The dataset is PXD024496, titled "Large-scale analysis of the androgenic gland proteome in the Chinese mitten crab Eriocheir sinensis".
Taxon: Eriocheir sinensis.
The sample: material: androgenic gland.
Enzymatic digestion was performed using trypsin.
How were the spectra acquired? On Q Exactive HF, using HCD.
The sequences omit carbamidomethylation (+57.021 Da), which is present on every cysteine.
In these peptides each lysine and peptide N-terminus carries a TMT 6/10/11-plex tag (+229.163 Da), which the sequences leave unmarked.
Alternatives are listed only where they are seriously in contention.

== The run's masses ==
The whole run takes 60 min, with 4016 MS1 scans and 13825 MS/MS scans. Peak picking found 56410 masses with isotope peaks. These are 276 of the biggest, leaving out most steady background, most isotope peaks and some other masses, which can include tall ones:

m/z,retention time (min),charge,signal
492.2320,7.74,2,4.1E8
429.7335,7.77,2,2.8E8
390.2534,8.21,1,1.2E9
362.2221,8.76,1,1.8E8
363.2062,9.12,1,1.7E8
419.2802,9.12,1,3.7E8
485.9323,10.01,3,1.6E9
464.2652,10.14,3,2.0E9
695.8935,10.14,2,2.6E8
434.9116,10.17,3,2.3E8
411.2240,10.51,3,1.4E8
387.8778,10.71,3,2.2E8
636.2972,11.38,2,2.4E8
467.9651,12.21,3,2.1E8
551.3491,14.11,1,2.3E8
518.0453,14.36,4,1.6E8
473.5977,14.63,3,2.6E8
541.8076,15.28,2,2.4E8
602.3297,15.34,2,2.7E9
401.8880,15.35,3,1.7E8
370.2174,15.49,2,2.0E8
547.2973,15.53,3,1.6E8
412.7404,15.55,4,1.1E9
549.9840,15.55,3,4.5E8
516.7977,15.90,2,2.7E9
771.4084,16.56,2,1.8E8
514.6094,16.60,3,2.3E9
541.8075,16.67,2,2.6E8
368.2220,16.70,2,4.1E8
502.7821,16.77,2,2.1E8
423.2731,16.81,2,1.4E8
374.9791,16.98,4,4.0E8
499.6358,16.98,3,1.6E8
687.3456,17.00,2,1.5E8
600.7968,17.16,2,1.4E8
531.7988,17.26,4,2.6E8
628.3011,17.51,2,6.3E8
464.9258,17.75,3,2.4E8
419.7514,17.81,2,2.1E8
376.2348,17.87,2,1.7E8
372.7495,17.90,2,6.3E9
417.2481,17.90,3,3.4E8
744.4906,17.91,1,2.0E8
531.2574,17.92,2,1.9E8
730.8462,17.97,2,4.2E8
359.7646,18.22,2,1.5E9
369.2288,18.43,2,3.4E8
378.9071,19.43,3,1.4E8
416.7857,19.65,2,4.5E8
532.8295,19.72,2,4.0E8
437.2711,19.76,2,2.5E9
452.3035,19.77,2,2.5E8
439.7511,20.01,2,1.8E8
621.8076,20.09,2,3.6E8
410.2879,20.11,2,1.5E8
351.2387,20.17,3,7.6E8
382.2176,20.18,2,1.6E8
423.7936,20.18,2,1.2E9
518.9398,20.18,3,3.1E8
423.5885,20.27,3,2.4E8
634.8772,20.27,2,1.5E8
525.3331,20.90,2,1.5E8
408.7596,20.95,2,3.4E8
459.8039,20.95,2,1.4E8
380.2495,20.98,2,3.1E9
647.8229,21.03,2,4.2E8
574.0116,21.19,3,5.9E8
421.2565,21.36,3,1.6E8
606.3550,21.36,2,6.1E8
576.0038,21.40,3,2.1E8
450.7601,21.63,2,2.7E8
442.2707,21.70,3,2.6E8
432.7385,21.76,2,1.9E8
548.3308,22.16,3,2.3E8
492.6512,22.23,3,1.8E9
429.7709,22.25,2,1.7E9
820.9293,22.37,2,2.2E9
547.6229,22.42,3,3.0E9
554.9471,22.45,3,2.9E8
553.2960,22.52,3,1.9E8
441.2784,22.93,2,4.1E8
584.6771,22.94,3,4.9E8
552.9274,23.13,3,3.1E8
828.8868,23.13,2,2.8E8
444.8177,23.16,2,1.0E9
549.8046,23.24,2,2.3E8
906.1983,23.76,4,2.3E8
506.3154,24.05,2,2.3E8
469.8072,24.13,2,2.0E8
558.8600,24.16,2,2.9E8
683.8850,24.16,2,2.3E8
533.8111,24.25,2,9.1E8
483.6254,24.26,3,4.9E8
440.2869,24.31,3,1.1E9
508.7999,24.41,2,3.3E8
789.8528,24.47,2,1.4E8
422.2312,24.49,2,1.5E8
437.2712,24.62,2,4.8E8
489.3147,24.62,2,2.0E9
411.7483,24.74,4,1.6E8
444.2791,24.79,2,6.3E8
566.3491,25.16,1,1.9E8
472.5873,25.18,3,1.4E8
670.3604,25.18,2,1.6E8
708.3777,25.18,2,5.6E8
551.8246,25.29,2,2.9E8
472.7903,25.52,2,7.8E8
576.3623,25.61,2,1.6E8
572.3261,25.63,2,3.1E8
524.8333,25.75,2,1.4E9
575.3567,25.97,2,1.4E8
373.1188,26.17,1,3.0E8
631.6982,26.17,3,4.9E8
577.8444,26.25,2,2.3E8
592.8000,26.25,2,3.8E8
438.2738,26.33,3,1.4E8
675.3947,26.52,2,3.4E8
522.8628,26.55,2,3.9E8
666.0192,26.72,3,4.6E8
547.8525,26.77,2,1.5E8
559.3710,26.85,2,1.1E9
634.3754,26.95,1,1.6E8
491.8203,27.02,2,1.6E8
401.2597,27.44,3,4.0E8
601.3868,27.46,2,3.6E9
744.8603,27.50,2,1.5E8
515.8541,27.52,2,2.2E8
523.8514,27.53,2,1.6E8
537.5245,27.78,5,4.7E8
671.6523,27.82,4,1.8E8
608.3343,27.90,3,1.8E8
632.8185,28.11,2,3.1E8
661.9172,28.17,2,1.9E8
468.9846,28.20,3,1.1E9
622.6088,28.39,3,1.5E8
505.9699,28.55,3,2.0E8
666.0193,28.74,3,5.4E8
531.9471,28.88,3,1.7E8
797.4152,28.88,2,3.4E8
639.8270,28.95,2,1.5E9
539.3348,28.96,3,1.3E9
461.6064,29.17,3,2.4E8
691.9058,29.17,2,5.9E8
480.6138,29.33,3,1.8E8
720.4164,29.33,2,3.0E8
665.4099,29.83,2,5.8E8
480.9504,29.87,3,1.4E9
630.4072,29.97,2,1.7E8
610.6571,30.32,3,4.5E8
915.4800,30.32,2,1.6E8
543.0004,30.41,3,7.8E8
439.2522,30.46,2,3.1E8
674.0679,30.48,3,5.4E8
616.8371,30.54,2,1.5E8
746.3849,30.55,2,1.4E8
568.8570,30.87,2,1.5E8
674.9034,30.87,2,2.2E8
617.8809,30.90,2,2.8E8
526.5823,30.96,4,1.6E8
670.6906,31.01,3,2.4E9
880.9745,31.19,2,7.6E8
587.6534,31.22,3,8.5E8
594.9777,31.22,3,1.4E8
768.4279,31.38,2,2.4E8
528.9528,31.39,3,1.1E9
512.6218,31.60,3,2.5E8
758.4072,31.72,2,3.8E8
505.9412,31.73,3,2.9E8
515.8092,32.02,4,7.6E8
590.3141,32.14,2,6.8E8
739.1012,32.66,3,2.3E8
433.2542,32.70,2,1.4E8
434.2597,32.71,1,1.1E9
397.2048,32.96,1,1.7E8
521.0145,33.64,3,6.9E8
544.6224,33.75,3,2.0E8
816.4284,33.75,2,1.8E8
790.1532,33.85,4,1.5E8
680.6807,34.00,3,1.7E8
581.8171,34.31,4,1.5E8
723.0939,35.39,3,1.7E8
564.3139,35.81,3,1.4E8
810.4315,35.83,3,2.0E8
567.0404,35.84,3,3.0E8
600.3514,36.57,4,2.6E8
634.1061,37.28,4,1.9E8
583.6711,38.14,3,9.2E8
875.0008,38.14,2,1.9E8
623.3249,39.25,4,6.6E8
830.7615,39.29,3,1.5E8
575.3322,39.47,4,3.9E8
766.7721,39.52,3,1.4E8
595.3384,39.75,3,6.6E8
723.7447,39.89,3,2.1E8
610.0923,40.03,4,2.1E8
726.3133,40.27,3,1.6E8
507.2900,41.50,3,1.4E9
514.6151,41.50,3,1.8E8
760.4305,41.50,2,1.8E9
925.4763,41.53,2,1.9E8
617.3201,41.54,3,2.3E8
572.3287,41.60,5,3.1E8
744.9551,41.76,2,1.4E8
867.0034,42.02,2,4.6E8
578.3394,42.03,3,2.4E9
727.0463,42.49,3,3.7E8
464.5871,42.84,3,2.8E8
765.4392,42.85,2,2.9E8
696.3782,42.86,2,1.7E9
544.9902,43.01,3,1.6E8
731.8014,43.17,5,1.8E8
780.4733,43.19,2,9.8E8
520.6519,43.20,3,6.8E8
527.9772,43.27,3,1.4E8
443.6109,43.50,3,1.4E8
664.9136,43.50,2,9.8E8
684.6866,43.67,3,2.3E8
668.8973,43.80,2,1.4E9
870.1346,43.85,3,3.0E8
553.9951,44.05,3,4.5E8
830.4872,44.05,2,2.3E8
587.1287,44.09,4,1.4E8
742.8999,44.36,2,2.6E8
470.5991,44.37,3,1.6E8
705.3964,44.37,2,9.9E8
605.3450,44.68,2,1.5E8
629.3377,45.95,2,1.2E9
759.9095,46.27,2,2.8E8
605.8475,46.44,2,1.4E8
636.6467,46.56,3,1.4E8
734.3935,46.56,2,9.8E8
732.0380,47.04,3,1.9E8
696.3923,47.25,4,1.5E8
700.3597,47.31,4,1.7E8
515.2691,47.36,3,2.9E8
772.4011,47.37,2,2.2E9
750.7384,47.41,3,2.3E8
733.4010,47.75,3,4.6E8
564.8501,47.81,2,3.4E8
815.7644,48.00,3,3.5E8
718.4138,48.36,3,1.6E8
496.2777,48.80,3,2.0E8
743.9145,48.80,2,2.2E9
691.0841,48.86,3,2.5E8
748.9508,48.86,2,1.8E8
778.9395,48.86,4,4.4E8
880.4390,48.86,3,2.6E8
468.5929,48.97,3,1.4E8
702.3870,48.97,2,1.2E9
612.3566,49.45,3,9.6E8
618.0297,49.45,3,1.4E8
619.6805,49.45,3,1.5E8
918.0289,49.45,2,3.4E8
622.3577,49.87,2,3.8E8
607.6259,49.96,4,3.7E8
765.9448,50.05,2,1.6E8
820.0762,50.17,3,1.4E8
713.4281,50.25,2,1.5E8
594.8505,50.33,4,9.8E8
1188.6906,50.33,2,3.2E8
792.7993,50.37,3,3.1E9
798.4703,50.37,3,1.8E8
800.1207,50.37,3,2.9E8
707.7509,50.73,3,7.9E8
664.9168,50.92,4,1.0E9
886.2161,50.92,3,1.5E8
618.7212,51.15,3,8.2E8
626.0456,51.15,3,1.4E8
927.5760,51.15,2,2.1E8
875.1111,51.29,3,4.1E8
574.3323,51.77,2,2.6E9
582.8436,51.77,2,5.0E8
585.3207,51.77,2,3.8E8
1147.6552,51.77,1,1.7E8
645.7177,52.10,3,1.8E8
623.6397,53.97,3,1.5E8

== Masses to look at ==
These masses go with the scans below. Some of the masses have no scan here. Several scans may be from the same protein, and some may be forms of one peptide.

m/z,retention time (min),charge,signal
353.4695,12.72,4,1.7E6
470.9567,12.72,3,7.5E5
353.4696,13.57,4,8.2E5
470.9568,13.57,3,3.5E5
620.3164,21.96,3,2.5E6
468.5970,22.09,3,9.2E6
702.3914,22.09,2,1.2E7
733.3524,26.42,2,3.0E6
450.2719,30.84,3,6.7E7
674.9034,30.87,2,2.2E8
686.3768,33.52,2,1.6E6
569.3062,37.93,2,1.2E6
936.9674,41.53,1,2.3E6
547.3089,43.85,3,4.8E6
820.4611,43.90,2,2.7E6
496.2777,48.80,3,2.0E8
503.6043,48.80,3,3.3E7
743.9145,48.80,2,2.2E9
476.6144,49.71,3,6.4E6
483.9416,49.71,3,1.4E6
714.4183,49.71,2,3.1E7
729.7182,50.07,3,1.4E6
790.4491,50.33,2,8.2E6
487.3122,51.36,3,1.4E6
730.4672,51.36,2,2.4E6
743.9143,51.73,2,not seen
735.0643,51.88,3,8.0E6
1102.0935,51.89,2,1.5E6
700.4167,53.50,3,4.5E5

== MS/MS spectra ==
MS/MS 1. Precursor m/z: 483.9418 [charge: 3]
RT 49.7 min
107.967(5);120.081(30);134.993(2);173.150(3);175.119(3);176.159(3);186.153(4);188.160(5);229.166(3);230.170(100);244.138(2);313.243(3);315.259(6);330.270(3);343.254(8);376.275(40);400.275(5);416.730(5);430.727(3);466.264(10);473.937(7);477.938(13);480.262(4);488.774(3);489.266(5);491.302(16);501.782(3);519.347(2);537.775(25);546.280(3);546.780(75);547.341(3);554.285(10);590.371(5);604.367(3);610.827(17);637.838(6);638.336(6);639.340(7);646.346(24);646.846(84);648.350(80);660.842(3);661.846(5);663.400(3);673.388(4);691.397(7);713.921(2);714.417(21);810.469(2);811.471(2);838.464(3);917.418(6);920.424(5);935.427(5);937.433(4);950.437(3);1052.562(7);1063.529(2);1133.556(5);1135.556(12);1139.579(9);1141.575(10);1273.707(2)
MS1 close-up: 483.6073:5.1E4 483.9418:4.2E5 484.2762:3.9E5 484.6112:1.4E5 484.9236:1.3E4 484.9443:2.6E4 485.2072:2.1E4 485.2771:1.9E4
Peaks accounted for: 376.275 -> y1 +K; 554.285 -> y8 2+; 343.254 -> b1 +L; 400.275 -> b2 +G; 547.341 -> b3 +F; 604.367 -> b4 +G; 691.397 -> b5 +S; 838.464 -> b6 +F; 673.388 -> b5-H2O; 315.259 -> a1; 519.347 -> a3; 663.400 -> a5; 810.469 -> a6; 477.938 -> precursor-H2O 3+; 120.081 -> F immonium; 230.170 -> tag ion; 811.471 -> a6 iso1
Candidate: LGFGSFVDK plus a sodium ion in place of a proton (+21.982 Da), site not determined (prob. 70%); or anything else (prob. 30%)
Source protein: Integrin beta (A0A0G3BIA0, Eriocheir sinensis), if the peptide is right

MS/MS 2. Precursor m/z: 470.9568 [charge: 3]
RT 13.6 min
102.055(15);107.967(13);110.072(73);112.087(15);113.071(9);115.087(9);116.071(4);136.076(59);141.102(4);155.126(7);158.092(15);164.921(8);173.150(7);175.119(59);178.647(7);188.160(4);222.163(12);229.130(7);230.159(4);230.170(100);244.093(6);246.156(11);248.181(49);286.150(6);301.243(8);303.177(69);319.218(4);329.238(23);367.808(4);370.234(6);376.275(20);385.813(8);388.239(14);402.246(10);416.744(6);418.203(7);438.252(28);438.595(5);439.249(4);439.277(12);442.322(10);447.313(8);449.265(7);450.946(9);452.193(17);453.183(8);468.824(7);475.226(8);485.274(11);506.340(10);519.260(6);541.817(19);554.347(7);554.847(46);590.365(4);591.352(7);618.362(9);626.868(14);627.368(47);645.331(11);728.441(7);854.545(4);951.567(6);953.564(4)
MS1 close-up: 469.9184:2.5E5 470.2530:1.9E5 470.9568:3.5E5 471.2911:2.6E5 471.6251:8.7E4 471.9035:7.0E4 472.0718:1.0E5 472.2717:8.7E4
Peaks accounted for: 175.119 -> y1 +R; 303.177 -> y3 +AG; 418.203 -> y4 +N[Deamidated]; 475.226 -> y5 +G; 416.744 -> y6 2+ +K; 485.274 -> y7 2+ +H; 541.817 -> y8 2+ +I; 329.238 -> b1 +V; 442.322 -> b2 +I; 468.824 -> b4 2+ +HK; 554.847 -> b6 2+ +GN[Deamidated]; 590.365 -> b7 2+ +A; 158.092 -> y1-NH3; 286.150 -> y3-NH3; 301.243 -> a1; 244.093 -> int GN[Deamidated]A; 110.072 -> H immonium; 112.087 -> R-NH3 immonium; 230.170 -> tag ion
Candidate: VIHKGN[Deamidated]AGR (prob. 99%)
Source protein: glutamate dehydrogenase [NAD(P)(+)] (G3M5H4, Eriocheir sinensis)

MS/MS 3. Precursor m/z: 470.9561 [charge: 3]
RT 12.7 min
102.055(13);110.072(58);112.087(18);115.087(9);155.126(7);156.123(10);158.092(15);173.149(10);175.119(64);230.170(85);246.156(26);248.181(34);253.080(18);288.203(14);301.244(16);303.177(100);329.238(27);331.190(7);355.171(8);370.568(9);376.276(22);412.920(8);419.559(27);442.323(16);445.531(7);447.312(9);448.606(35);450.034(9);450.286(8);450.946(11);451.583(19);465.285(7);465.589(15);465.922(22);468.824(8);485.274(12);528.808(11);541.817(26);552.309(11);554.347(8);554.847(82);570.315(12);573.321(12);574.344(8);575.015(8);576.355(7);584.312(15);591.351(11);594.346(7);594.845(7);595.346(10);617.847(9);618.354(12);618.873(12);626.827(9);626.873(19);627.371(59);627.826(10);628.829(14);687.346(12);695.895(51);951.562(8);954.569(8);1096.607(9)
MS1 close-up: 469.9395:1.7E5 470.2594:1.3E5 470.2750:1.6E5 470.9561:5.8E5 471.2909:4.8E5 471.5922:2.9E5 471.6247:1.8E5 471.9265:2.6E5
The same precursor as scan 2. Shared peaks include that scan's b1, b2, b4 2+, b6 2+, y1, y3, y7 2+ and y8 2+.
Peaks accounted for: 175.119 -> y1 +R; 303.177 -> y3 +AG; 485.274 -> y7 2+; 541.817 -> y8 2+ +I; 329.238 -> b1 +V; 442.323 -> b2 +I; 468.824 -> b4 2+ +HK; 554.847 -> b6 2+ +GN[Deamidated]; 618.873 -> b8 2+ +AG; 158.092 -> y1-NH3; 301.244 -> a1; 465.285 -> precursor-NH3 3+; 110.072 -> H immonium; 112.087 -> R-NH3 immonium; 230.170 -> tag ion
Candidate: VIHKGN[Deamidated]AGR (prob. 95%)
Source protein: glutamate dehydrogenase [NAD(P)(+)] (G3M5H4, Eriocheir sinensis)

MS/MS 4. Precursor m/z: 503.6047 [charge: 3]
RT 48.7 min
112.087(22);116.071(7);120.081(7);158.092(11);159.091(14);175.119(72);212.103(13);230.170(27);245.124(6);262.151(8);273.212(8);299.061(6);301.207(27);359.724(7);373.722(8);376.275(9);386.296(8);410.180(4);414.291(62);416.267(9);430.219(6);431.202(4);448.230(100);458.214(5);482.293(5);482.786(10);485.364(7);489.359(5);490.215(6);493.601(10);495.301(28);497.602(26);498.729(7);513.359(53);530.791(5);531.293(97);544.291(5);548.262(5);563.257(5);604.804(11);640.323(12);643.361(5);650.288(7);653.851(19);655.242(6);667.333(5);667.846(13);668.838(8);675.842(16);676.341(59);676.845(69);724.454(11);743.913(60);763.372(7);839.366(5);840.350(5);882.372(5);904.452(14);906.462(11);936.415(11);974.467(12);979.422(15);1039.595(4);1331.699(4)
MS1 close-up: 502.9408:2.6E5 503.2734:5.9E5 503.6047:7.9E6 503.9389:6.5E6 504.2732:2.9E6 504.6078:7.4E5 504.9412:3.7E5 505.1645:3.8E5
Peaks accounted for: no ion series assigned
Candidate: unknown

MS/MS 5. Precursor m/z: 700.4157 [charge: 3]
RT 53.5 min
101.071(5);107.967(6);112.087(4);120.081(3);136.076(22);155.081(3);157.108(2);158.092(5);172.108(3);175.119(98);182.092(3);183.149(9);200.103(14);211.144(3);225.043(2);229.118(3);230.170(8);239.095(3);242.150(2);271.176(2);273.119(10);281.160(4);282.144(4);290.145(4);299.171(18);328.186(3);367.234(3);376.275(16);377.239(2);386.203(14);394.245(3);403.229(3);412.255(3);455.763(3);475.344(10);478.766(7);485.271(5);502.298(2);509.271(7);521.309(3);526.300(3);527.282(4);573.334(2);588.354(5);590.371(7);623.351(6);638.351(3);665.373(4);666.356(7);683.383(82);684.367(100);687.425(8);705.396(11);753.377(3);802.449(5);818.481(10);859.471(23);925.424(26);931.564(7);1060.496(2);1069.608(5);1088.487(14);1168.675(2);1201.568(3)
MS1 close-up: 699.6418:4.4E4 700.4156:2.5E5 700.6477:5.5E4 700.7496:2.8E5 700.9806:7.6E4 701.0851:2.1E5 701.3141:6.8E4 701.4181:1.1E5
Peaks accounted for: 376.275 -> y1 +K; 475.344 -> y2 +V; 590.371 -> y3 +D; 705.396 -> y4 +D; 818.481 -> y5 +L; 931.564 -> y6 +I; 588.354 -> b4; 687.425 -> b5 +V; 802.449 -> b6 +N[Deamidated]; 859.471 -> b7 +G; 1069.608 -> b9 +PL; 1168.675 -> b10 +V; 230.170 -> tag ion
Candidate: TVTGVN[Deamidated]GPLVILDDVK (prob. 99%)
Source protein: Vacuolar proton pump subunit B (VATB, A0A5B9Y2E3, Eriocheir sinensis)

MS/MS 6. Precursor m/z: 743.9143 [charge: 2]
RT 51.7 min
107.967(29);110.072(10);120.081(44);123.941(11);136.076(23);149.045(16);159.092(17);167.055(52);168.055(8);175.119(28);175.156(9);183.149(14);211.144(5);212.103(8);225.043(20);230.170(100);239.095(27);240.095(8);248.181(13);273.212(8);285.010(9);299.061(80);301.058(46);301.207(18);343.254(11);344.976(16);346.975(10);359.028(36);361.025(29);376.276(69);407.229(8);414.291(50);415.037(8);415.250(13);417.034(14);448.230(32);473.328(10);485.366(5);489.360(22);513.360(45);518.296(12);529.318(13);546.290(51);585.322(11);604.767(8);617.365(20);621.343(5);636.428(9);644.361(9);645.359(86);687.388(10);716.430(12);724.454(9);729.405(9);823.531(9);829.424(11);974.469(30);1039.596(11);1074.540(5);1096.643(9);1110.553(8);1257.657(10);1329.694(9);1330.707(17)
Peaks accounted for: 175.119 -> y1 +R; 448.230 -> y3 +WS; 974.469 -> y8; 301.207 -> b1 +A; 414.291 -> b2 +L; 513.360 -> b3 +V; 724.454 -> b5 +PN; 1039.596 -> b8 +ISD; 273.212 -> a1; 485.366 -> a3; 159.092 -> W immonium; 230.170 -> tag ion
Candidate: ALVPNISDWSR (prob. 98%)
Source protein: Triosephosphate isomerase (E2IQA7, Eriocheir sinensis)

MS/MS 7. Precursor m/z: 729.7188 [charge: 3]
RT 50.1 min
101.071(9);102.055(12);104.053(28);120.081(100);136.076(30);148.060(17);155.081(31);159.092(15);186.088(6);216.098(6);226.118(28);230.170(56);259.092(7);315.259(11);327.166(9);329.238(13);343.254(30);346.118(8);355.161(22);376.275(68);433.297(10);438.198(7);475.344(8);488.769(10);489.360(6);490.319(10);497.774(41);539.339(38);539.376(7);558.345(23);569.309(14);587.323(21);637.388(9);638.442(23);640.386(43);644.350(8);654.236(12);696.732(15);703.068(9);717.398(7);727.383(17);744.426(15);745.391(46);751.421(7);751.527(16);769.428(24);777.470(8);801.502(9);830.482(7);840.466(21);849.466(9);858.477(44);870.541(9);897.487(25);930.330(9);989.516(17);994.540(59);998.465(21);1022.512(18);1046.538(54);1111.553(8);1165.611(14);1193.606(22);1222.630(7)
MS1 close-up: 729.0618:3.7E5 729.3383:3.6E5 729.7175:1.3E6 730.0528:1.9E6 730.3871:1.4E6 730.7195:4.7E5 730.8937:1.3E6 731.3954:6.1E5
Peaks accounted for: 376.275 -> y1 +K; 539.339 -> y2 +Y; 640.386 -> y3 +T; 769.428 -> y4 +E; 840.466 -> y5 +A; 897.487 -> y6 +G; 994.540 -> y7 +P; 497.774 -> y7 2+; 343.254 -> b1 +I; 587.323 -> b3 +EN[Deamidated]; 644.350 -> b4 +G; 745.391 -> b5 +T; 858.477 -> b6 +I; 989.516 -> b7 +M; 1046.538 -> b8 +G; 1193.606 -> b9 +F; 751.421 -> y4-H2O; 488.769 -> y7-H2O 2+; 569.309 -> b3-H2O; 727.383 -> b5-H2O; 315.259 -> a1; 717.398 -> a5; 830.482 -> a6; 1165.611 -> a9; 155.081 -> int PG; 226.118 -> int PGA; 355.161 -> int PGAE; 102.055 -> E immonium; 104.053 -> M immonium; 120.081 -> F immonium; 136.076 -> Y immonium; 230.170 -> tag ion
Candidate: IEN[Deamidated]GTIMGFPGAETYK (prob. 98%)
Source protein: glutamate dehydrogenase [NAD(P)(+)] (G3M5H4, Eriocheir sinensis)

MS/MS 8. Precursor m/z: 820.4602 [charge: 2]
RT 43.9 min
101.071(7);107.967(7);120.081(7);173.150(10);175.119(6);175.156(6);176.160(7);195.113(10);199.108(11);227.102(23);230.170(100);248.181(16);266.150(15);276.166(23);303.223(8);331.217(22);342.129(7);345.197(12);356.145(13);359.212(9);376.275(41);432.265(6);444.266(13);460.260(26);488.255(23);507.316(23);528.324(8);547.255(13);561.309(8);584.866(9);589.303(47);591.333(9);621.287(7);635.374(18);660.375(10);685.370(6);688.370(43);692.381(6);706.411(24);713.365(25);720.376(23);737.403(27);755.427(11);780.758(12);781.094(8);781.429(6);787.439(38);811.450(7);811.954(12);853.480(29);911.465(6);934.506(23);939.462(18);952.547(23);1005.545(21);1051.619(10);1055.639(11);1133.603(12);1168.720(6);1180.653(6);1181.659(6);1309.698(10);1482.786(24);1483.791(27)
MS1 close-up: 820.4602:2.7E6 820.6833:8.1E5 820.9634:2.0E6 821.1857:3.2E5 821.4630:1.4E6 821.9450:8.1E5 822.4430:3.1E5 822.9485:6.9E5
Peaks accounted for: 376.275 -> y1 +K; 507.316 -> y2 +M; 635.374 -> y3 +Q; 706.411 -> y4 +A; 853.480 -> y5 +F; 952.547 -> y6 +V; 1051.619 -> y7 +V; 1180.653 -> y8 +E; 1309.698 -> y9 +E; 331.217 -> b1 +T; 460.260 -> b2 +E; 589.303 -> b3 +E; 688.370 -> b4 +V; 787.439 -> b5 +V; 934.506 -> b6 +F; 1005.545 -> b7 +A; 1133.603 -> b8 +Q; 303.223 -> a1; 432.265 -> a2; 561.309 -> a3; 660.375 -> a4; 811.450 -> precursor-H2O 2+; 101.071 -> Q immonium; 120.081 -> F immonium; 230.170 -> tag ion; 811.954 -> precursor-H2O 2+ iso1; 1181.659 -> y8 iso1
Candidate: TEEVVFAQMK (prob. 99%)
Source protein: Triosephosphate isomerase (E2IQA7, Eriocheir sinensis)

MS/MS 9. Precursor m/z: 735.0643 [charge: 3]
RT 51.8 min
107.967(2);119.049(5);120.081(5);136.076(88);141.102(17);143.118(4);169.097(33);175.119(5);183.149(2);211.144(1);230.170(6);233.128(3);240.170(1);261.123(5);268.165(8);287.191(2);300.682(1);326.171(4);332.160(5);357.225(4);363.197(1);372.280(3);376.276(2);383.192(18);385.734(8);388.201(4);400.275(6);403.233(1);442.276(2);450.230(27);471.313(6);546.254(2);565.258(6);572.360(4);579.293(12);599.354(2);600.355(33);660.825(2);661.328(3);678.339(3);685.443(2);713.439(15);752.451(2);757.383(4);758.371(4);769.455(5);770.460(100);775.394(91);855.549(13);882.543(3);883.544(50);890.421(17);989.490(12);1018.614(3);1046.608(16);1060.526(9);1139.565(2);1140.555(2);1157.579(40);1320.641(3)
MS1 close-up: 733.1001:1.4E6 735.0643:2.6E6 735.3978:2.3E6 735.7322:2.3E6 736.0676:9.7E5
Peaks accounted for: 175.119 -> y1 +R; 363.197 -> y3 +TS; 450.230 -> y4 +S; 565.258 -> y5 +D; 678.339 -> y6 +L; 775.394 -> y7 +P; 388.201 -> y7 2+; 890.421 -> y8 +D; 989.490 -> y9 +V; 1060.526 -> y10 +A; 1157.579 -> y11 +P; 579.293 -> y11 2+; 1320.641 -> y12 +Y; 660.825 -> y12 2+; 287.191 -> b1 +G; 400.275 -> b2 +I; 471.313 -> b3 +A; 600.355 -> b4 +E; 713.439 -> b5 +L; 770.460 -> b6 +G; 883.544 -> b7 +I; 1046.608 -> b8 +Y; 757.383 -> y7-H2O; 758.371 -> y7-NH3; 1139.565 -> y11-H2O; 1140.555 -> y11-NH3; 752.451 -> b6-H2O; 372.280 -> a2; 572.360 -> a4; 685.443 -> a5; 855.549 -> a7; 1018.614 -> a8; 141.102 -> int PA-CO; 169.097 -> int PA; 183.149 -> int PL-CO; 211.144 -> int PL; 233.128 -> int YP-CO; 261.123 -> int YP; 268.165 -> int PAV; 326.171 -> int DPL; 332.160 -> int YPA; 383.192 -> int PAVD; 136.076 -> Y immonium; 230.170 -> tag ion; 661.328 -> y12 2+ iso1
Candidate: GIAELGIYPAVDPLDSTSR (prob. 75%); or anything else (prob. 25%)

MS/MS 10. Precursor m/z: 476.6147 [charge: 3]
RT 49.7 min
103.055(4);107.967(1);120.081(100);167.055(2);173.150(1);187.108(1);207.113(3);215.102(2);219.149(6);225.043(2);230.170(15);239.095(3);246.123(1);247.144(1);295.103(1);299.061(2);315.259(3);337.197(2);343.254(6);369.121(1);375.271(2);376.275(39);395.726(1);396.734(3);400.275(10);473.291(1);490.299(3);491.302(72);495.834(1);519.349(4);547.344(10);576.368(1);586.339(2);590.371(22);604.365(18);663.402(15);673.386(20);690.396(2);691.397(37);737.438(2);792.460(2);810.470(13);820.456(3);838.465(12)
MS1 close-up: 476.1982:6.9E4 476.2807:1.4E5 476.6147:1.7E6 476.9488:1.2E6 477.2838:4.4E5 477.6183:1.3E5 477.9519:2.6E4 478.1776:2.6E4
Peaks accounted for: 376.275 -> y1 +K; 491.302 -> y2 +D; 590.371 -> y3 +V; 737.438 -> y4 +F; 343.254 -> b1 +L; 400.275 -> b2 +G; 547.344 -> b3 +F; 604.365 -> b4 +G; 691.397 -> b5 +S; 838.465 -> b6 +F; 473.291 -> y2-H2O; 673.386 -> b5-H2O; 820.456 -> b6-H2O; 315.259 -> a1; 519.349 -> a3; 576.368 -> a4; 663.402 -> a5; 810.470 -> a6; 187.108 -> int VD-CO; 215.102 -> int VD; 219.149 -> int FV-CO; 247.144 -> int FV; 120.081 -> F immonium; 230.170 -> tag ion
Candidate: LGFGSFVDK (prob. 85%); or IGFGSFVDK (prob. 15%)
Source protein: Integrin beta (A0A0G3BIA0, Eriocheir sinensis)

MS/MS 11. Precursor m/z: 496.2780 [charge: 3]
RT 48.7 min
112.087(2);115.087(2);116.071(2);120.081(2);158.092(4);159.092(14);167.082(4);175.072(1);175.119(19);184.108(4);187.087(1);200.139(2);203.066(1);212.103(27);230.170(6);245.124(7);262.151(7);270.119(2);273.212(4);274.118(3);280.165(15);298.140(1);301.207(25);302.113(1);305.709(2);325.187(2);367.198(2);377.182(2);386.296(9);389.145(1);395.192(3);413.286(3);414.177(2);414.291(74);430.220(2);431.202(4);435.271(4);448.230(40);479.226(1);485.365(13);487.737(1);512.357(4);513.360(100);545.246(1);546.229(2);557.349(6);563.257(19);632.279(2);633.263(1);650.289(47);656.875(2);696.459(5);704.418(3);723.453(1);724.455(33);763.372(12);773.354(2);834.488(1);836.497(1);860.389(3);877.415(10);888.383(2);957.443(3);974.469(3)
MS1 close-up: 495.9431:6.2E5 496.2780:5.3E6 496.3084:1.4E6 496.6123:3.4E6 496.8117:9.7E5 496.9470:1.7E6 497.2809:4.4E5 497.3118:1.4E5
Same neutral mass as scan 6, in a different charge state, but 3 min earlier. The peaks in common include scan 6's b1, b2, b3, b5, y1, y3 and y8.
Peaks accounted for: 175.119 -> y1 +R; 262.151 -> y2 +S; 448.230 -> y3 +W; 563.257 -> y4 +D; 650.289 -> y5 +S; 763.372 -> y6 +I; 877.415 -> y7 +N; 974.469 -> y8 +P; 487.737 -> y8 2+; 301.207 -> b1 +A; 414.291 -> b2 +L; 513.360 -> b3 +V; 724.455 -> b5 +PN; 158.092 -> y1-NH3; 245.124 -> y2-NH3; 430.220 -> y3-H2O; 431.202 -> y3-NH3; 545.246 -> y4-H2O; 546.229 -> y4-NH3; 632.279 -> y5-H2O; 633.263 -> y5-NH3; 860.389 -> y7-NH3; 957.443 -> y8-NH3; 479.226 -> y8-NH3 2+; 273.212 -> a1; 386.296 -> a2; 485.365 -> a3; 696.459 -> a5; 175.072 -> int SD-CO; 184.108 -> int PN-CO; 203.066 -> int SD; 212.103 -> int PN; 274.118 -> int WS; 302.113 -> int DW; 325.187 -> int PNI; 389.145 -> int SDW; 112.087 -> R-NH3 immonium; 159.092 -> W immonium; 230.170 -> tag ion
Candidate: ALVPNISDWSR (prob. 99%)
Source protein: Triosephosphate isomerase (E2IQA7, Eriocheir sinensis)

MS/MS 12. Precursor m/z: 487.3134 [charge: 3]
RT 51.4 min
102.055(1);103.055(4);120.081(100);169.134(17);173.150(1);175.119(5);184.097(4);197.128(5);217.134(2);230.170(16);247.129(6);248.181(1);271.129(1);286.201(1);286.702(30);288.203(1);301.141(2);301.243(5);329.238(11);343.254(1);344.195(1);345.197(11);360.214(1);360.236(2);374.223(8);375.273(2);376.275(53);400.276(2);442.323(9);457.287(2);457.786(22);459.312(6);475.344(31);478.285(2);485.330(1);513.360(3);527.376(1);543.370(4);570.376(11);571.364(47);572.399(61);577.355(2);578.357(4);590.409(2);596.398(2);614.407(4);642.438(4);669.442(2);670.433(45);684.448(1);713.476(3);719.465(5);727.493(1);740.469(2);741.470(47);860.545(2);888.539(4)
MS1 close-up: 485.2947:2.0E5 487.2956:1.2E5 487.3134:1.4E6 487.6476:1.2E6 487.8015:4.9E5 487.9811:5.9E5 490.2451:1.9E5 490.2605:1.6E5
Peaks accounted for: 376.275 -> y1 +K; 475.344 -> y2 +V; 572.399 -> y3 +P; 286.702 -> y3 2+; 719.465 -> y4 +F; 360.236 -> y4 2+; 329.238 -> b1 +V; 442.323 -> b2 +L; 571.364 -> b3 +E; 670.433 -> b4 +V; 741.470 -> b5 +A; 888.539 -> b6 +F; 301.243 -> a1; 543.370 -> a3; 642.438 -> a4; 713.476 -> a5; 860.545 -> a6; 169.134 -> int PV-CO; 197.128 -> int PV; 344.195 -> int FPV; 102.055 -> E immonium; 120.081 -> F immonium; 230.170 -> tag ion
Candidate: VLEVAFPVK (prob. 99%)
Source protein: glutamate dehydrogenase [NAD(P)(+)] (G3M5H4, Eriocheir sinensis)

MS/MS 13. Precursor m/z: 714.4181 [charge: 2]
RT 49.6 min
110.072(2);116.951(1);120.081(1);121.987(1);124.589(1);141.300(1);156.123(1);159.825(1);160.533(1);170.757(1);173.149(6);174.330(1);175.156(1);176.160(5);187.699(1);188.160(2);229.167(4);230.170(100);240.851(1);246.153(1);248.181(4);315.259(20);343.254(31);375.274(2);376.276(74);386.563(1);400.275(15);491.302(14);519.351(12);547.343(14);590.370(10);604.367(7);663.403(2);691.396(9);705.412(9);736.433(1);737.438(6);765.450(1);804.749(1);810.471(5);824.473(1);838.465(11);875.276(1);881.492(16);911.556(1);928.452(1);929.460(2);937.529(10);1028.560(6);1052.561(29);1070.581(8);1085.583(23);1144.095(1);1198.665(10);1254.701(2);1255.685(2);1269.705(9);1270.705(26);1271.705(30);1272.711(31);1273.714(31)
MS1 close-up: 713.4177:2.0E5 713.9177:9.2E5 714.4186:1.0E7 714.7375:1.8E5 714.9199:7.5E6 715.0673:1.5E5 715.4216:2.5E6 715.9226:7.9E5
The same neutral mass as scan 10, in a different charge state and at about the same time. The peaks in common include scan 10's b3, b4, b5, b6, y1, y2, y3 and y4.
Peaks accounted for: 376.276 -> y1 +K; 491.302 -> y2 +D; 590.370 -> y3 +V; 737.438 -> y4 +F; 824.473 -> y5 +S; 881.492 -> y6 +G; 1028.560 -> y7 +F; 1085.583 -> y8 +G; 343.254 -> b1 +L; 400.275 -> b2 +G; 547.343 -> b3 +F; 604.367 -> b4 +G; 691.396 -> b5 +S; 838.465 -> b6 +F; 937.529 -> b7 +V; 1052.561 -> b8 +D; 315.259 -> a1; 519.351 -> a3; 663.403 -> a5; 810.471 -> a6; 705.412 -> precursor-H2O 2+; 120.081 -> F immonium; 230.170 -> tag ion
Candidate: LGFGSFVDK (prob. 85%); or IGFGSFVDK (prob. 15%)
Source protein: Integrin beta (A0A0G3BIA0, Eriocheir sinensis)

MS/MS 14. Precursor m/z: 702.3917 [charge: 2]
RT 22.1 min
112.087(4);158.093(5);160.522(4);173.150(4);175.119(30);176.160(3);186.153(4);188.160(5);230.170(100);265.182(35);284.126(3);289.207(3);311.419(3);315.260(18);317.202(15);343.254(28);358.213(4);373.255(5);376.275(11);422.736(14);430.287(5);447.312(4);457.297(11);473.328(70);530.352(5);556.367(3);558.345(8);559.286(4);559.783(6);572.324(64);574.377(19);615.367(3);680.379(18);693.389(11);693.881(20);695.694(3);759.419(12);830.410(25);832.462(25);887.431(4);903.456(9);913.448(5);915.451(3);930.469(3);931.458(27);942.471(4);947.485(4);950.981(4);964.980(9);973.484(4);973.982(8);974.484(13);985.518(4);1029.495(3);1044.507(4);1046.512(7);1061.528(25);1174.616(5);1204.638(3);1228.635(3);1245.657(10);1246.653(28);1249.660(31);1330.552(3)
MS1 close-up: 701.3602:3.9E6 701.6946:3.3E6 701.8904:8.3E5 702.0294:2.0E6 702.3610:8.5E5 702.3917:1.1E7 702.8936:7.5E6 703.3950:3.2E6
Peaks accounted for: 376.275 -> y1 +K; 473.328 -> y2 +P; 574.377 -> y3 +T; 832.462 -> y5 +EE; 947.485 -> y6 +D; 1061.528 -> y7 +N; 343.254 -> b1 +I; 457.297 -> b2 +N; 572.324 -> b3 +D; 830.410 -> b5 +EE; 931.458 -> b6 +T; 556.367 -> y3-H2O; 930.469 -> y6-NH3; 1044.507 -> y7-NH3; 913.448 -> b6-H2O; 315.260 -> a1; 903.456 -> a6; 693.389 -> precursor-H2O 2+; 693.881 -> precursor-NH3 2+; 230.170 -> tag ion
Candidate: INDEETPK (prob. 95%)
Source protein: Small ubiquitin-related modifier (F4YZJ0, Eriocheir sinensis)

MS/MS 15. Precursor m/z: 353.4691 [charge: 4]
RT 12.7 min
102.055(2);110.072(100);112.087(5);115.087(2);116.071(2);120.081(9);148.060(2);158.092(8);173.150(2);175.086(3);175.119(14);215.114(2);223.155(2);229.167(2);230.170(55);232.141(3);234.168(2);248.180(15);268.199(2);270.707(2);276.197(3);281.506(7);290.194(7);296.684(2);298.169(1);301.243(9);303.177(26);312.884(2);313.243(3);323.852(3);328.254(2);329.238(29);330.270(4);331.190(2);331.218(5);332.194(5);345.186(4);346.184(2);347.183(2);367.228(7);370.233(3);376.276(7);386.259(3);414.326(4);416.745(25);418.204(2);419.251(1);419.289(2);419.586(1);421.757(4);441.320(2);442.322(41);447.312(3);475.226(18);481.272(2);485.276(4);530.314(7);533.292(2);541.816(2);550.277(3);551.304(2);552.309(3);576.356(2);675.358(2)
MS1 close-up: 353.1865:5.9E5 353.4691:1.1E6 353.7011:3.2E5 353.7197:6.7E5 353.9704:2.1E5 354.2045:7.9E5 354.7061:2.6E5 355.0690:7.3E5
Same neutral mass as scan 3, in a different charge state and at about the same time. The peaks in common include scan 3's b1, b2, y1, y3, y7 2+ and y8 2+.
Peaks accounted for: 175.119 -> y1 +R; 232.141 -> y2 +G; 303.177 -> y3 +A; 418.204 -> y4 +N[Deamidated]; 475.226 -> y5 +G; 416.745 -> y6 2+ +K; 485.276 -> y7 2+ +H; 323.852 -> y7 3+; 541.816 -> y8 2+ +I; 329.238 -> b1 +V; 442.322 -> b2 +I; 290.194 -> b3 2+ +H; 312.884 -> b4 3+ +K; 370.233 -> b6 3+ +GN[Deamidated]; 158.092 -> y1-NH3; 215.114 -> y2-NH3; 301.243 -> a1; 414.326 -> a2; 530.314 -> int KGN[Deamidated]; 110.072 -> H immonium; 112.087 -> R-NH3 immonium; 230.170 -> tag ion
Candidate: VIHKGN[Deamidated]AGR (prob. 99%)
Source protein: glutamate dehydrogenase [NAD(P)(+)] (G3M5H4, Eriocheir sinensis)

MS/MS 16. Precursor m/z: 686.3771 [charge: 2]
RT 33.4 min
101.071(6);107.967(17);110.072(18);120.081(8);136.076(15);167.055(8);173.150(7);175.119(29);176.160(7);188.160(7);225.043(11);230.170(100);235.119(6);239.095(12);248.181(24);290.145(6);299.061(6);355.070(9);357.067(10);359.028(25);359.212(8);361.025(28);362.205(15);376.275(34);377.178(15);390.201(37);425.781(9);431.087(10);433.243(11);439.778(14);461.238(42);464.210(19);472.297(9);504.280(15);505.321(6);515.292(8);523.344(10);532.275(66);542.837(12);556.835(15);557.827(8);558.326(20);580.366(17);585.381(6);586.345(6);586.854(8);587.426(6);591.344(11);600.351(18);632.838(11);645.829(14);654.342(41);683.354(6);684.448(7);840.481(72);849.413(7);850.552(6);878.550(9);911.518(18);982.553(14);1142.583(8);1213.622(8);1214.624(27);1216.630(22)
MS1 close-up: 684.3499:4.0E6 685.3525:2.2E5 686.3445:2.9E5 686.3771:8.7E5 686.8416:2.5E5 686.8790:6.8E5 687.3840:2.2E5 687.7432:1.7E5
Peaks accounted for: 376.275 -> y1 +K; 523.344 -> y2 +F; 580.366 -> y3 +G; 840.481 -> y5 +PY; 911.518 -> y6 +A; 982.553 -> y7 +A; 390.201 -> b1 +C; 461.238 -> b2 +A; 532.275 -> b3 +A; 849.413 -> b6 +PYG; 362.205 -> a1; 433.243 -> a2; 504.280 -> a3; 120.081 -> F immonium; 136.076 -> Y immonium; 230.170 -> tag ion
Candidate: CAAPYGFK (prob. 99%)
Source protein: Integrin beta (A0A0G3BIA0, Eriocheir sinensis)

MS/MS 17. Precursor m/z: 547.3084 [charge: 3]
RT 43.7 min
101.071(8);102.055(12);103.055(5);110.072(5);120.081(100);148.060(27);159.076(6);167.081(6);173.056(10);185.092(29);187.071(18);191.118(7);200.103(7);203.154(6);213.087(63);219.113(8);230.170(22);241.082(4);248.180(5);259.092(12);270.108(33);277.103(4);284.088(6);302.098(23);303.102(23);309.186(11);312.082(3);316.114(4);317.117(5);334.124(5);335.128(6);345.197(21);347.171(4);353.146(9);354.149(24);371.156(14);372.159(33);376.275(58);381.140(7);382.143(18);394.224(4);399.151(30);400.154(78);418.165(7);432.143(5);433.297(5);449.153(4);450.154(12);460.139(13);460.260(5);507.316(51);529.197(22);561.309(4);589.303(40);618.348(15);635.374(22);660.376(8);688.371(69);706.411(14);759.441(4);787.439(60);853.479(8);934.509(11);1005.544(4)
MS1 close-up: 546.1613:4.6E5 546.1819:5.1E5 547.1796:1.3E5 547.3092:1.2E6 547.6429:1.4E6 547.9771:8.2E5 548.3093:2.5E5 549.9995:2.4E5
The same neutral mass as scan 8, in a different charge state and at about the same time. Shared peaks include that scan's b5, b6, b7, y1, y2, y3, y4 and y5.
Peaks accounted for: 376.275 -> y1 +K; 507.316 -> y2 +M; 635.374 -> y3 +Q; 706.411 -> y4 +A; 853.479 -> y5 +F; 394.224 -> y8 3+ +EVV; 460.260 -> b2 +TE; 589.303 -> b3 +E; 688.371 -> b4 +V; 787.439 -> b5 +V; 934.509 -> b6 +F; 1005.544 -> b7 +A; 618.348 -> y3-NH3; 345.197 -> y4-NH3 2+; 561.309 -> a3; 660.376 -> a4; 759.441 -> a5; 191.118 -> int FA-CO; 200.103 -> int AQ; 219.113 -> int FA; 241.082 -> int EE-H2O; 259.092 -> int EE; 347.171 -> int FAQ; 101.071 -> Q immonium; 102.055 -> E immonium; 120.081 -> F immonium; 230.170 -> tag ion
Candidate: TEEVVFAQMK (prob. 99%)
Source protein: Triosephosphate isomerase (E2IQA7, Eriocheir sinensis)

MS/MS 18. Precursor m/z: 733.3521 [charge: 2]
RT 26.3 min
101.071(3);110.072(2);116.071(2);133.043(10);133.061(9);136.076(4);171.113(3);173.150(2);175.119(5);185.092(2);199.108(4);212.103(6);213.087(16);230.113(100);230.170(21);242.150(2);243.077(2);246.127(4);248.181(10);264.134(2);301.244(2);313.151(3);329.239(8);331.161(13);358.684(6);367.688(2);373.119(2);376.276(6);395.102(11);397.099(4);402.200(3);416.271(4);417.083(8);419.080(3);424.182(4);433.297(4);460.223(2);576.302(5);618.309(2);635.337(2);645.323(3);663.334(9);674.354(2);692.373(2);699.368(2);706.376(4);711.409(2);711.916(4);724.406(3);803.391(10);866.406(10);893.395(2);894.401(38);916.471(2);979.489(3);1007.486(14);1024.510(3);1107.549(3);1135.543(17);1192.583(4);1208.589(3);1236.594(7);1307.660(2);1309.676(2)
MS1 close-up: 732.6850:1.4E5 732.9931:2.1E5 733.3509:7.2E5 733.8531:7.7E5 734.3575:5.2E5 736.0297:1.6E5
Peaks accounted for: 133.061 -> y1 +N; 230.113 -> y2 +P; 331.161 -> y3 +T; 329.239 -> b1 +V; 416.271 -> b2 +S; 576.302 -> b3 +C; 663.334 -> b4 +S; 894.401 -> b6 +AC; 1007.486 -> b7 +I; 1135.543 -> b8 +Q; 1236.594 -> b9 +T; 212.103 -> y2-H2O; 213.087 -> y2-NH3; 313.151 -> y3-H2O; 645.323 -> b4-H2O; 301.244 -> a1; 635.337 -> a4; 866.406 -> a6; 979.489 -> a7; 1107.549 -> a8; 1208.589 -> a9; 171.113 -> int TP-CO; 199.108 -> int TP; 242.150 -> int IQ; 101.071 -> Q immonium; 133.043 -> C(cam) immonium; 230.170 -> tag ion
Candidate: VSCSACIQTPN (prob. 99%)
Source protein: Integrin beta (A0A0G3BIA0, Eriocheir sinensis)

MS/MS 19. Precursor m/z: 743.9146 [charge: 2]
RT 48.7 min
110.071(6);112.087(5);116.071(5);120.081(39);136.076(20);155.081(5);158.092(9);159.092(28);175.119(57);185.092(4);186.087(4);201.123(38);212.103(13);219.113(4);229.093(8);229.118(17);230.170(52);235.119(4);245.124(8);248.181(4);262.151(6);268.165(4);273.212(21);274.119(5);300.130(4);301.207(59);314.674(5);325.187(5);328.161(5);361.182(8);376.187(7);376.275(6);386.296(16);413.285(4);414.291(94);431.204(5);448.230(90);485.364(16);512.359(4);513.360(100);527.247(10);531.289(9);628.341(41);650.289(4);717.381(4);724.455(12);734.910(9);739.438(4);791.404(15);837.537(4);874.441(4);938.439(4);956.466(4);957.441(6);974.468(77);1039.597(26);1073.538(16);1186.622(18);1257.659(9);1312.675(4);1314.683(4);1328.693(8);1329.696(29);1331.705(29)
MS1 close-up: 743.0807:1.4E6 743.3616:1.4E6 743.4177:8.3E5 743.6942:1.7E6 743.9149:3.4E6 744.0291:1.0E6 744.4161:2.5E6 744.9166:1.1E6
The same precursor as scan 6, but 3 min earlier. Shared peaks include scan 6's b1, b2, b3, b5, b8, y1, y3 and y8.
Peaks accounted for: 175.119 -> y1 +R; 262.151 -> y2 +S; 448.230 -> y3 +W; 650.289 -> y5 +SD; 974.468 -> y8 +PNI; 1073.538 -> y9 +V; 1186.622 -> y10 +L; 301.207 -> b1 +A; 414.291 -> b2 +L; 513.360 -> b3 +V; 724.455 -> b5 +PN; 837.537 -> b6 +I; 1039.597 -> b8 +SD; 158.092 -> y1-NH3; 245.124 -> y2-NH3; 431.204 -> y3-NH3; 956.466 -> y8-H2O; 957.441 -> y8-NH3; 273.212 -> a1; 386.296 -> a2; 485.364 -> a3; 734.910 -> precursor-H2O 2+; 201.123 -> int IS; 212.103 -> int PN; 274.119 -> int WS; 325.187 -> int PNI; 527.247 -> int PNISD; 112.087 -> R-NH3 immonium; 159.092 -> W immonium; 230.170 -> tag ion
Candidate: ALVPNISDWSR (prob. 99%)
Source protein: Triosephosphate isomerase (E2IQA7, Eriocheir sinensis)

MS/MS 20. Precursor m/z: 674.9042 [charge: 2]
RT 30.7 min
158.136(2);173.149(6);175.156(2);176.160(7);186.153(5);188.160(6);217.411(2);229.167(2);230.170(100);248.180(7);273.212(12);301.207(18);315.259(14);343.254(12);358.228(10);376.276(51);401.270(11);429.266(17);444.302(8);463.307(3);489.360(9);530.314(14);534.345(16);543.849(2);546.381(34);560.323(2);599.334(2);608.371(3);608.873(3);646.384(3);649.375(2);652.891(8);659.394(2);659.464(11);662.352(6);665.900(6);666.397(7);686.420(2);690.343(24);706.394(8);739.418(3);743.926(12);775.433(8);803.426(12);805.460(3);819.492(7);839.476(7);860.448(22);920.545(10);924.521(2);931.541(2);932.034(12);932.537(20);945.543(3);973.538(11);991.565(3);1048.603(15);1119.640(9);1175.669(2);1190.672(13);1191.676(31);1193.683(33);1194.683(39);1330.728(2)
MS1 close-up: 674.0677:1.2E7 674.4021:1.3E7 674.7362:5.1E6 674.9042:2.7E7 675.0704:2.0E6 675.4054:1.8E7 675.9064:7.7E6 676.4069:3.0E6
Peaks accounted for: 376.276 -> y1 +K; 489.360 -> y2 +I; 546.381 -> y3 +G; 659.464 -> y4 +I; 819.492 -> y5 +C; 920.545 -> y6 +T; 1048.603 -> y8 +GA; 301.207 -> b1 +A; 358.228 -> b2 +G; 429.266 -> b3 +A; 530.314 -> b4 +T; 690.343 -> b5 +C; 803.426 -> b6 +I; 860.448 -> b7 +G; 973.538 -> b8 +I; 273.212 -> a1; 401.270 -> a3; 662.352 -> a5; 775.433 -> a6; 945.543 -> a8; 665.900 -> precursor-H2O 2+; 666.397 -> precursor-NH3 2+; 230.170 -> tag ion
Candidate: AGATCIGIK (prob. 99%)
Source protein: glutamate dehydrogenase [NAD(P)(+)] (G3M5H4, Eriocheir sinensis)

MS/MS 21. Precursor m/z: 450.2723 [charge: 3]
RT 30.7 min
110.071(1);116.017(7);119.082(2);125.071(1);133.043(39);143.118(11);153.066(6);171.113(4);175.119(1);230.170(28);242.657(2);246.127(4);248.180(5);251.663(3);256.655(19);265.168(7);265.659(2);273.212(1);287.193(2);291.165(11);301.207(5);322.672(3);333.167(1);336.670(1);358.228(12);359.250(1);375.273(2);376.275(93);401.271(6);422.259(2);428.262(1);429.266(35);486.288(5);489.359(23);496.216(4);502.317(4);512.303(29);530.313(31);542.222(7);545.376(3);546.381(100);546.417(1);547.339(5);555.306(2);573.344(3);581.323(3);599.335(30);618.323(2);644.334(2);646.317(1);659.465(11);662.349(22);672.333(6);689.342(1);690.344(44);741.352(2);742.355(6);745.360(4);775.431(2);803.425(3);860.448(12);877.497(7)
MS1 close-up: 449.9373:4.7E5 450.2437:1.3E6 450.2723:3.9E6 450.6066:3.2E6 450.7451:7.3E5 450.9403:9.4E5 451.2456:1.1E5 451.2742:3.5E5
Same neutral mass as scan 20, at another charge and at about the same time. The peaks in common include that scan's b4, b5, b6, b7, y1, y2, y3 and y4.
Peaks accounted for: 376.275 -> y1 +K; 489.359 -> y2 +I; 546.381 -> y3 +G; 659.465 -> y4 +I; 301.207 -> b1 +A; 358.228 -> b2 +G; 429.266 -> b3 +A; 530.313 -> b4 +T; 690.344 -> b5 +C; 803.425 -> b6 +I; 860.448 -> b7 +G; 359.250 -> y1-NH3; 512.303 -> b4-H2O; 672.333 -> b5-H2O; 273.212 -> a1; 401.271 -> a3; 502.317 -> a4; 662.349 -> a5; 775.431 -> a6; 143.118 -> int IG-CO; 171.113 -> int IG; 133.043 -> C(cam) immonium; 230.170 -> tag ion
Candidate: AGATCIGIK (prob. 99%)
Source protein: glutamate dehydrogenase [NAD(P)(+)] (G3M5H4, Eriocheir sinensis)

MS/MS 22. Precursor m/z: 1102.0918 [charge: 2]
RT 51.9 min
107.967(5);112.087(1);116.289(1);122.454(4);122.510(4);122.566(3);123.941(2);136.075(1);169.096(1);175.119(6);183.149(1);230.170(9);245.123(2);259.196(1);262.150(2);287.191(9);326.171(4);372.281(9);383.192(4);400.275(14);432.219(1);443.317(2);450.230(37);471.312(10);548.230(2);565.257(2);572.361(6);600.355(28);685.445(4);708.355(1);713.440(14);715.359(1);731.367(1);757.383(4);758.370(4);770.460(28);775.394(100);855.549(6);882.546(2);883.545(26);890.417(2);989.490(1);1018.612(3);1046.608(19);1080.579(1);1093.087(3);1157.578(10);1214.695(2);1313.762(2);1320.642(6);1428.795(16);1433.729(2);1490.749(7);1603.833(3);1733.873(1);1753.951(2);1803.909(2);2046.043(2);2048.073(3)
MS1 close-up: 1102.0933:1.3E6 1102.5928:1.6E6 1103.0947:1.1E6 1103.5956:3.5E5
Peaks accounted for: 175.119 -> y1 +R; 262.150 -> y2 +S; 450.230 -> y4 +ST; 565.257 -> y5 +D; 775.394 -> y7 +PL; 890.417 -> y8 +D; 989.490 -> y9 +V; 1157.578 -> y11 +PA; 1320.642 -> y12 +Y; 1433.729 -> y13 +I; 1490.749 -> y14 +G; 1603.833 -> y15 +L; 1803.909 -> y17 +AE; 287.191 -> b1 +G; 400.275 -> b2 +I; 471.312 -> b3 +A; 600.355 -> b4 +E; 713.440 -> b5 +L; 770.460 -> b6 +G; 883.545 -> b7 +I; 1046.608 -> b8 +Y; 1214.695 -> b10 +PA; 1313.762 -> b11 +V; 1428.795 -> b12 +D; 1753.951 -> b15 +PLD; 245.123 -> y2-NH3; 432.219 -> y4-H2O; 548.230 -> y5-NH3; 757.383 -> y7-H2O; 758.370 -> y7-NH3; 708.355 -> y13-H2O 2+; 259.196 -> a1; 372.281 -> a2; 443.317 -> a3; 572.361 -> a4; 685.445 -> a5; 855.549 -> a7; 1018.612 -> a8; 1093.087 -> precursor-H2O 2+; 169.096 -> int PA; 326.171 -> int DPL; 383.192 -> int PAVD; 112.087 -> R-NH3 immonium; 136.075 -> Y immonium; 230.170 -> tag ion
Candidate: GIAELGIYPAVDPLDSTSR (prob. 75%); or anything else (prob. 25%)

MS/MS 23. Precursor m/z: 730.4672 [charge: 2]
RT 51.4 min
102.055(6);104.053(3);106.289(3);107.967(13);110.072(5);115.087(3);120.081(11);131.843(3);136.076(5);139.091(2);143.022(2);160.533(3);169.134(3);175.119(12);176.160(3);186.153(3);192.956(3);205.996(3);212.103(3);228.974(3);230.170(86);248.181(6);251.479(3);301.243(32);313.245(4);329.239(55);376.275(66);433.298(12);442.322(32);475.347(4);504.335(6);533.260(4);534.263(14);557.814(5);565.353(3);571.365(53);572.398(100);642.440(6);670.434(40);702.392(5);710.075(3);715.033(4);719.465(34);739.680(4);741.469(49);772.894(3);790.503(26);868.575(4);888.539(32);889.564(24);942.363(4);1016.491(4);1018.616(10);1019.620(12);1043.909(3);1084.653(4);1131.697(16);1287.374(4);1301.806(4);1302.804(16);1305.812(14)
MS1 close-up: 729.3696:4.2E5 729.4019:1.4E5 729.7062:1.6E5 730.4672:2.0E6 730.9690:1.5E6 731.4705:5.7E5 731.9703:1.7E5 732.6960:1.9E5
The same neutral mass as scan 12, at another charge and at about the same time. Recurring here: that scan's b3, b4, b5, b6, y1, y2, y3 and y4.
Peaks accounted for: 376.275 -> y1 +K; 475.347 -> y2 +V; 572.398 -> y3 +P; 719.465 -> y4 +F; 790.503 -> y5 +A; 889.564 -> y6 +V; 1018.616 -> y7 +E; 1131.697 -> y8 +L; 329.239 -> b1 +V; 442.322 -> b2 +L; 571.365 -> b3 +E; 670.434 -> b4 +V; 741.469 -> b5 +A; 888.539 -> b6 +F; 1084.653 -> b8 +PV; 301.243 -> a1; 642.440 -> a4; 102.055 -> E immonium; 120.081 -> F immonium; 230.170 -> tag ion; 1019.620 -> y7 iso1
Candidate: VLEVAFPVK (prob. 99%)
Source protein: glutamate dehydrogenase [NAD(P)(+)] (G3M5H4, Eriocheir sinensis)

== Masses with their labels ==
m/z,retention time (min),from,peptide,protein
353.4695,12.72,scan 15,VIHKGN[Deamidated]AGR,glutamate dehydrogenase [NAD(P)(+)] (G3M5H4)
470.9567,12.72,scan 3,VIHKGN[Deamidated]AGR,glutamate dehydrogenase [NAD(P)(+)] (G3M5H4)
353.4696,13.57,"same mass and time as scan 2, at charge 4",VIHKGN[Deamidated]AGR,glutamate dehydrogenase [NAD(P)(+)] (G3M5H4)
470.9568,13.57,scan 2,VIHKGN[Deamidated]AGR,glutamate dehydrogenase [NAD(P)(+)] (G3M5H4)
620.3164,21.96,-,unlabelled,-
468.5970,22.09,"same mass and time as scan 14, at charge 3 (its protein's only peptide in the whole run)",INDEETPK,Small ubiquitin-related modifier (F4YZJ0) (rests on one peptide)
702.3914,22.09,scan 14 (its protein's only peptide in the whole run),INDEETPK,Small ubiquitin-related modifier (F4YZJ0) (rests on one peptide)
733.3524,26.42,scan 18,VSCSACIQTPN,Integrin beta (A0A0G3BIA0)
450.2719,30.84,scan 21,AGATCIGIK,glutamate dehydrogenase [NAD(P)(+)] (G3M5H4)
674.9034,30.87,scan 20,AGATCIGIK,glutamate dehydrogenase [NAD(P)(+)] (G3M5H4)
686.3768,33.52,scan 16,CAAPYGFK,Integrin beta (A0A0G3BIA0)
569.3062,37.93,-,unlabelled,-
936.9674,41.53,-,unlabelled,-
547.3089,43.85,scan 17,TEEVVFAQMK,Triosephosphate isomerase (E2IQA7)
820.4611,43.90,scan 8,TEEVVFAQMK,Triosephosphate isomerase (E2IQA7)
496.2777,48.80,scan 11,ALVPNISDWSR,Triosephosphate isomerase (E2IQA7)
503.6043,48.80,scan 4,unlabelled,-
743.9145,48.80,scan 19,ALVPNISDWSR,Triosephosphate isomerase (E2IQA7)
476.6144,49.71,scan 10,LGFGSFVDK,Integrin beta (A0A0G3BIA0)
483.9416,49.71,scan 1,"LGFGSFVDK and a sodium ion in place of a proton (+21.982 Da), position not fixed by the fragments (uncertain)","Integrin beta (A0A0G3BIA0), if the peptide is right"
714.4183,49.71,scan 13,LGFGSFVDK,Integrin beta (A0A0G3BIA0)
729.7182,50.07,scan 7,IEN[Deamidated]GTIMGFPGAETYK,glutamate dehydrogenase [NAD(P)(+)] (G3M5H4)
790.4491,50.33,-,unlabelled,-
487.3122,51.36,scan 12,VLEVAFPVK,glutamate dehydrogenase [NAD(P)(+)] (G3M5H4)
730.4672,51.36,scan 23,VLEVAFPVK,glutamate dehydrogenase [NAD(P)(+)] (G3M5H4)
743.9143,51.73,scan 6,ALVPNISDWSR,Triosephosphate isomerase (E2IQA7)
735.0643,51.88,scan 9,GIAELGIYPAVDPLDSTSR (uncertain),-
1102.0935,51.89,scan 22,GIAELGIYPAVDPLDSTSR (uncertain),-
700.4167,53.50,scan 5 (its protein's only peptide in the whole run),TVTGVN[Deamidated]GPLVILDDVK,VATB (rests on one peptide)

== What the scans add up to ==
- Scans 2, 3, 7, 12, 15, 20, 21 and 23: 4 peptides of glutamate dehydrogenase [NAD(P)(+)] (G3M5H4, Eriocheir sinensis). These scans cover residues 120-128, 328-336, 358-373 and 393-401 of its 564 residues.
- Scans 6, 8, 11, 17 and 19: 2 peptides of Triosephosphate isomerase (E2IQA7, Eriocheir sinensis). These scans cover residues 139-159 of its 248 residues.
- Scans 10, 13, 16 and 18: 3 peptides of Integrin beta (A0A0G3BIA0, Eriocheir sinensis). These scans cover residues 32-42, 196-204 and 224-231 of its 818 residues. Scan 1 may belong here too.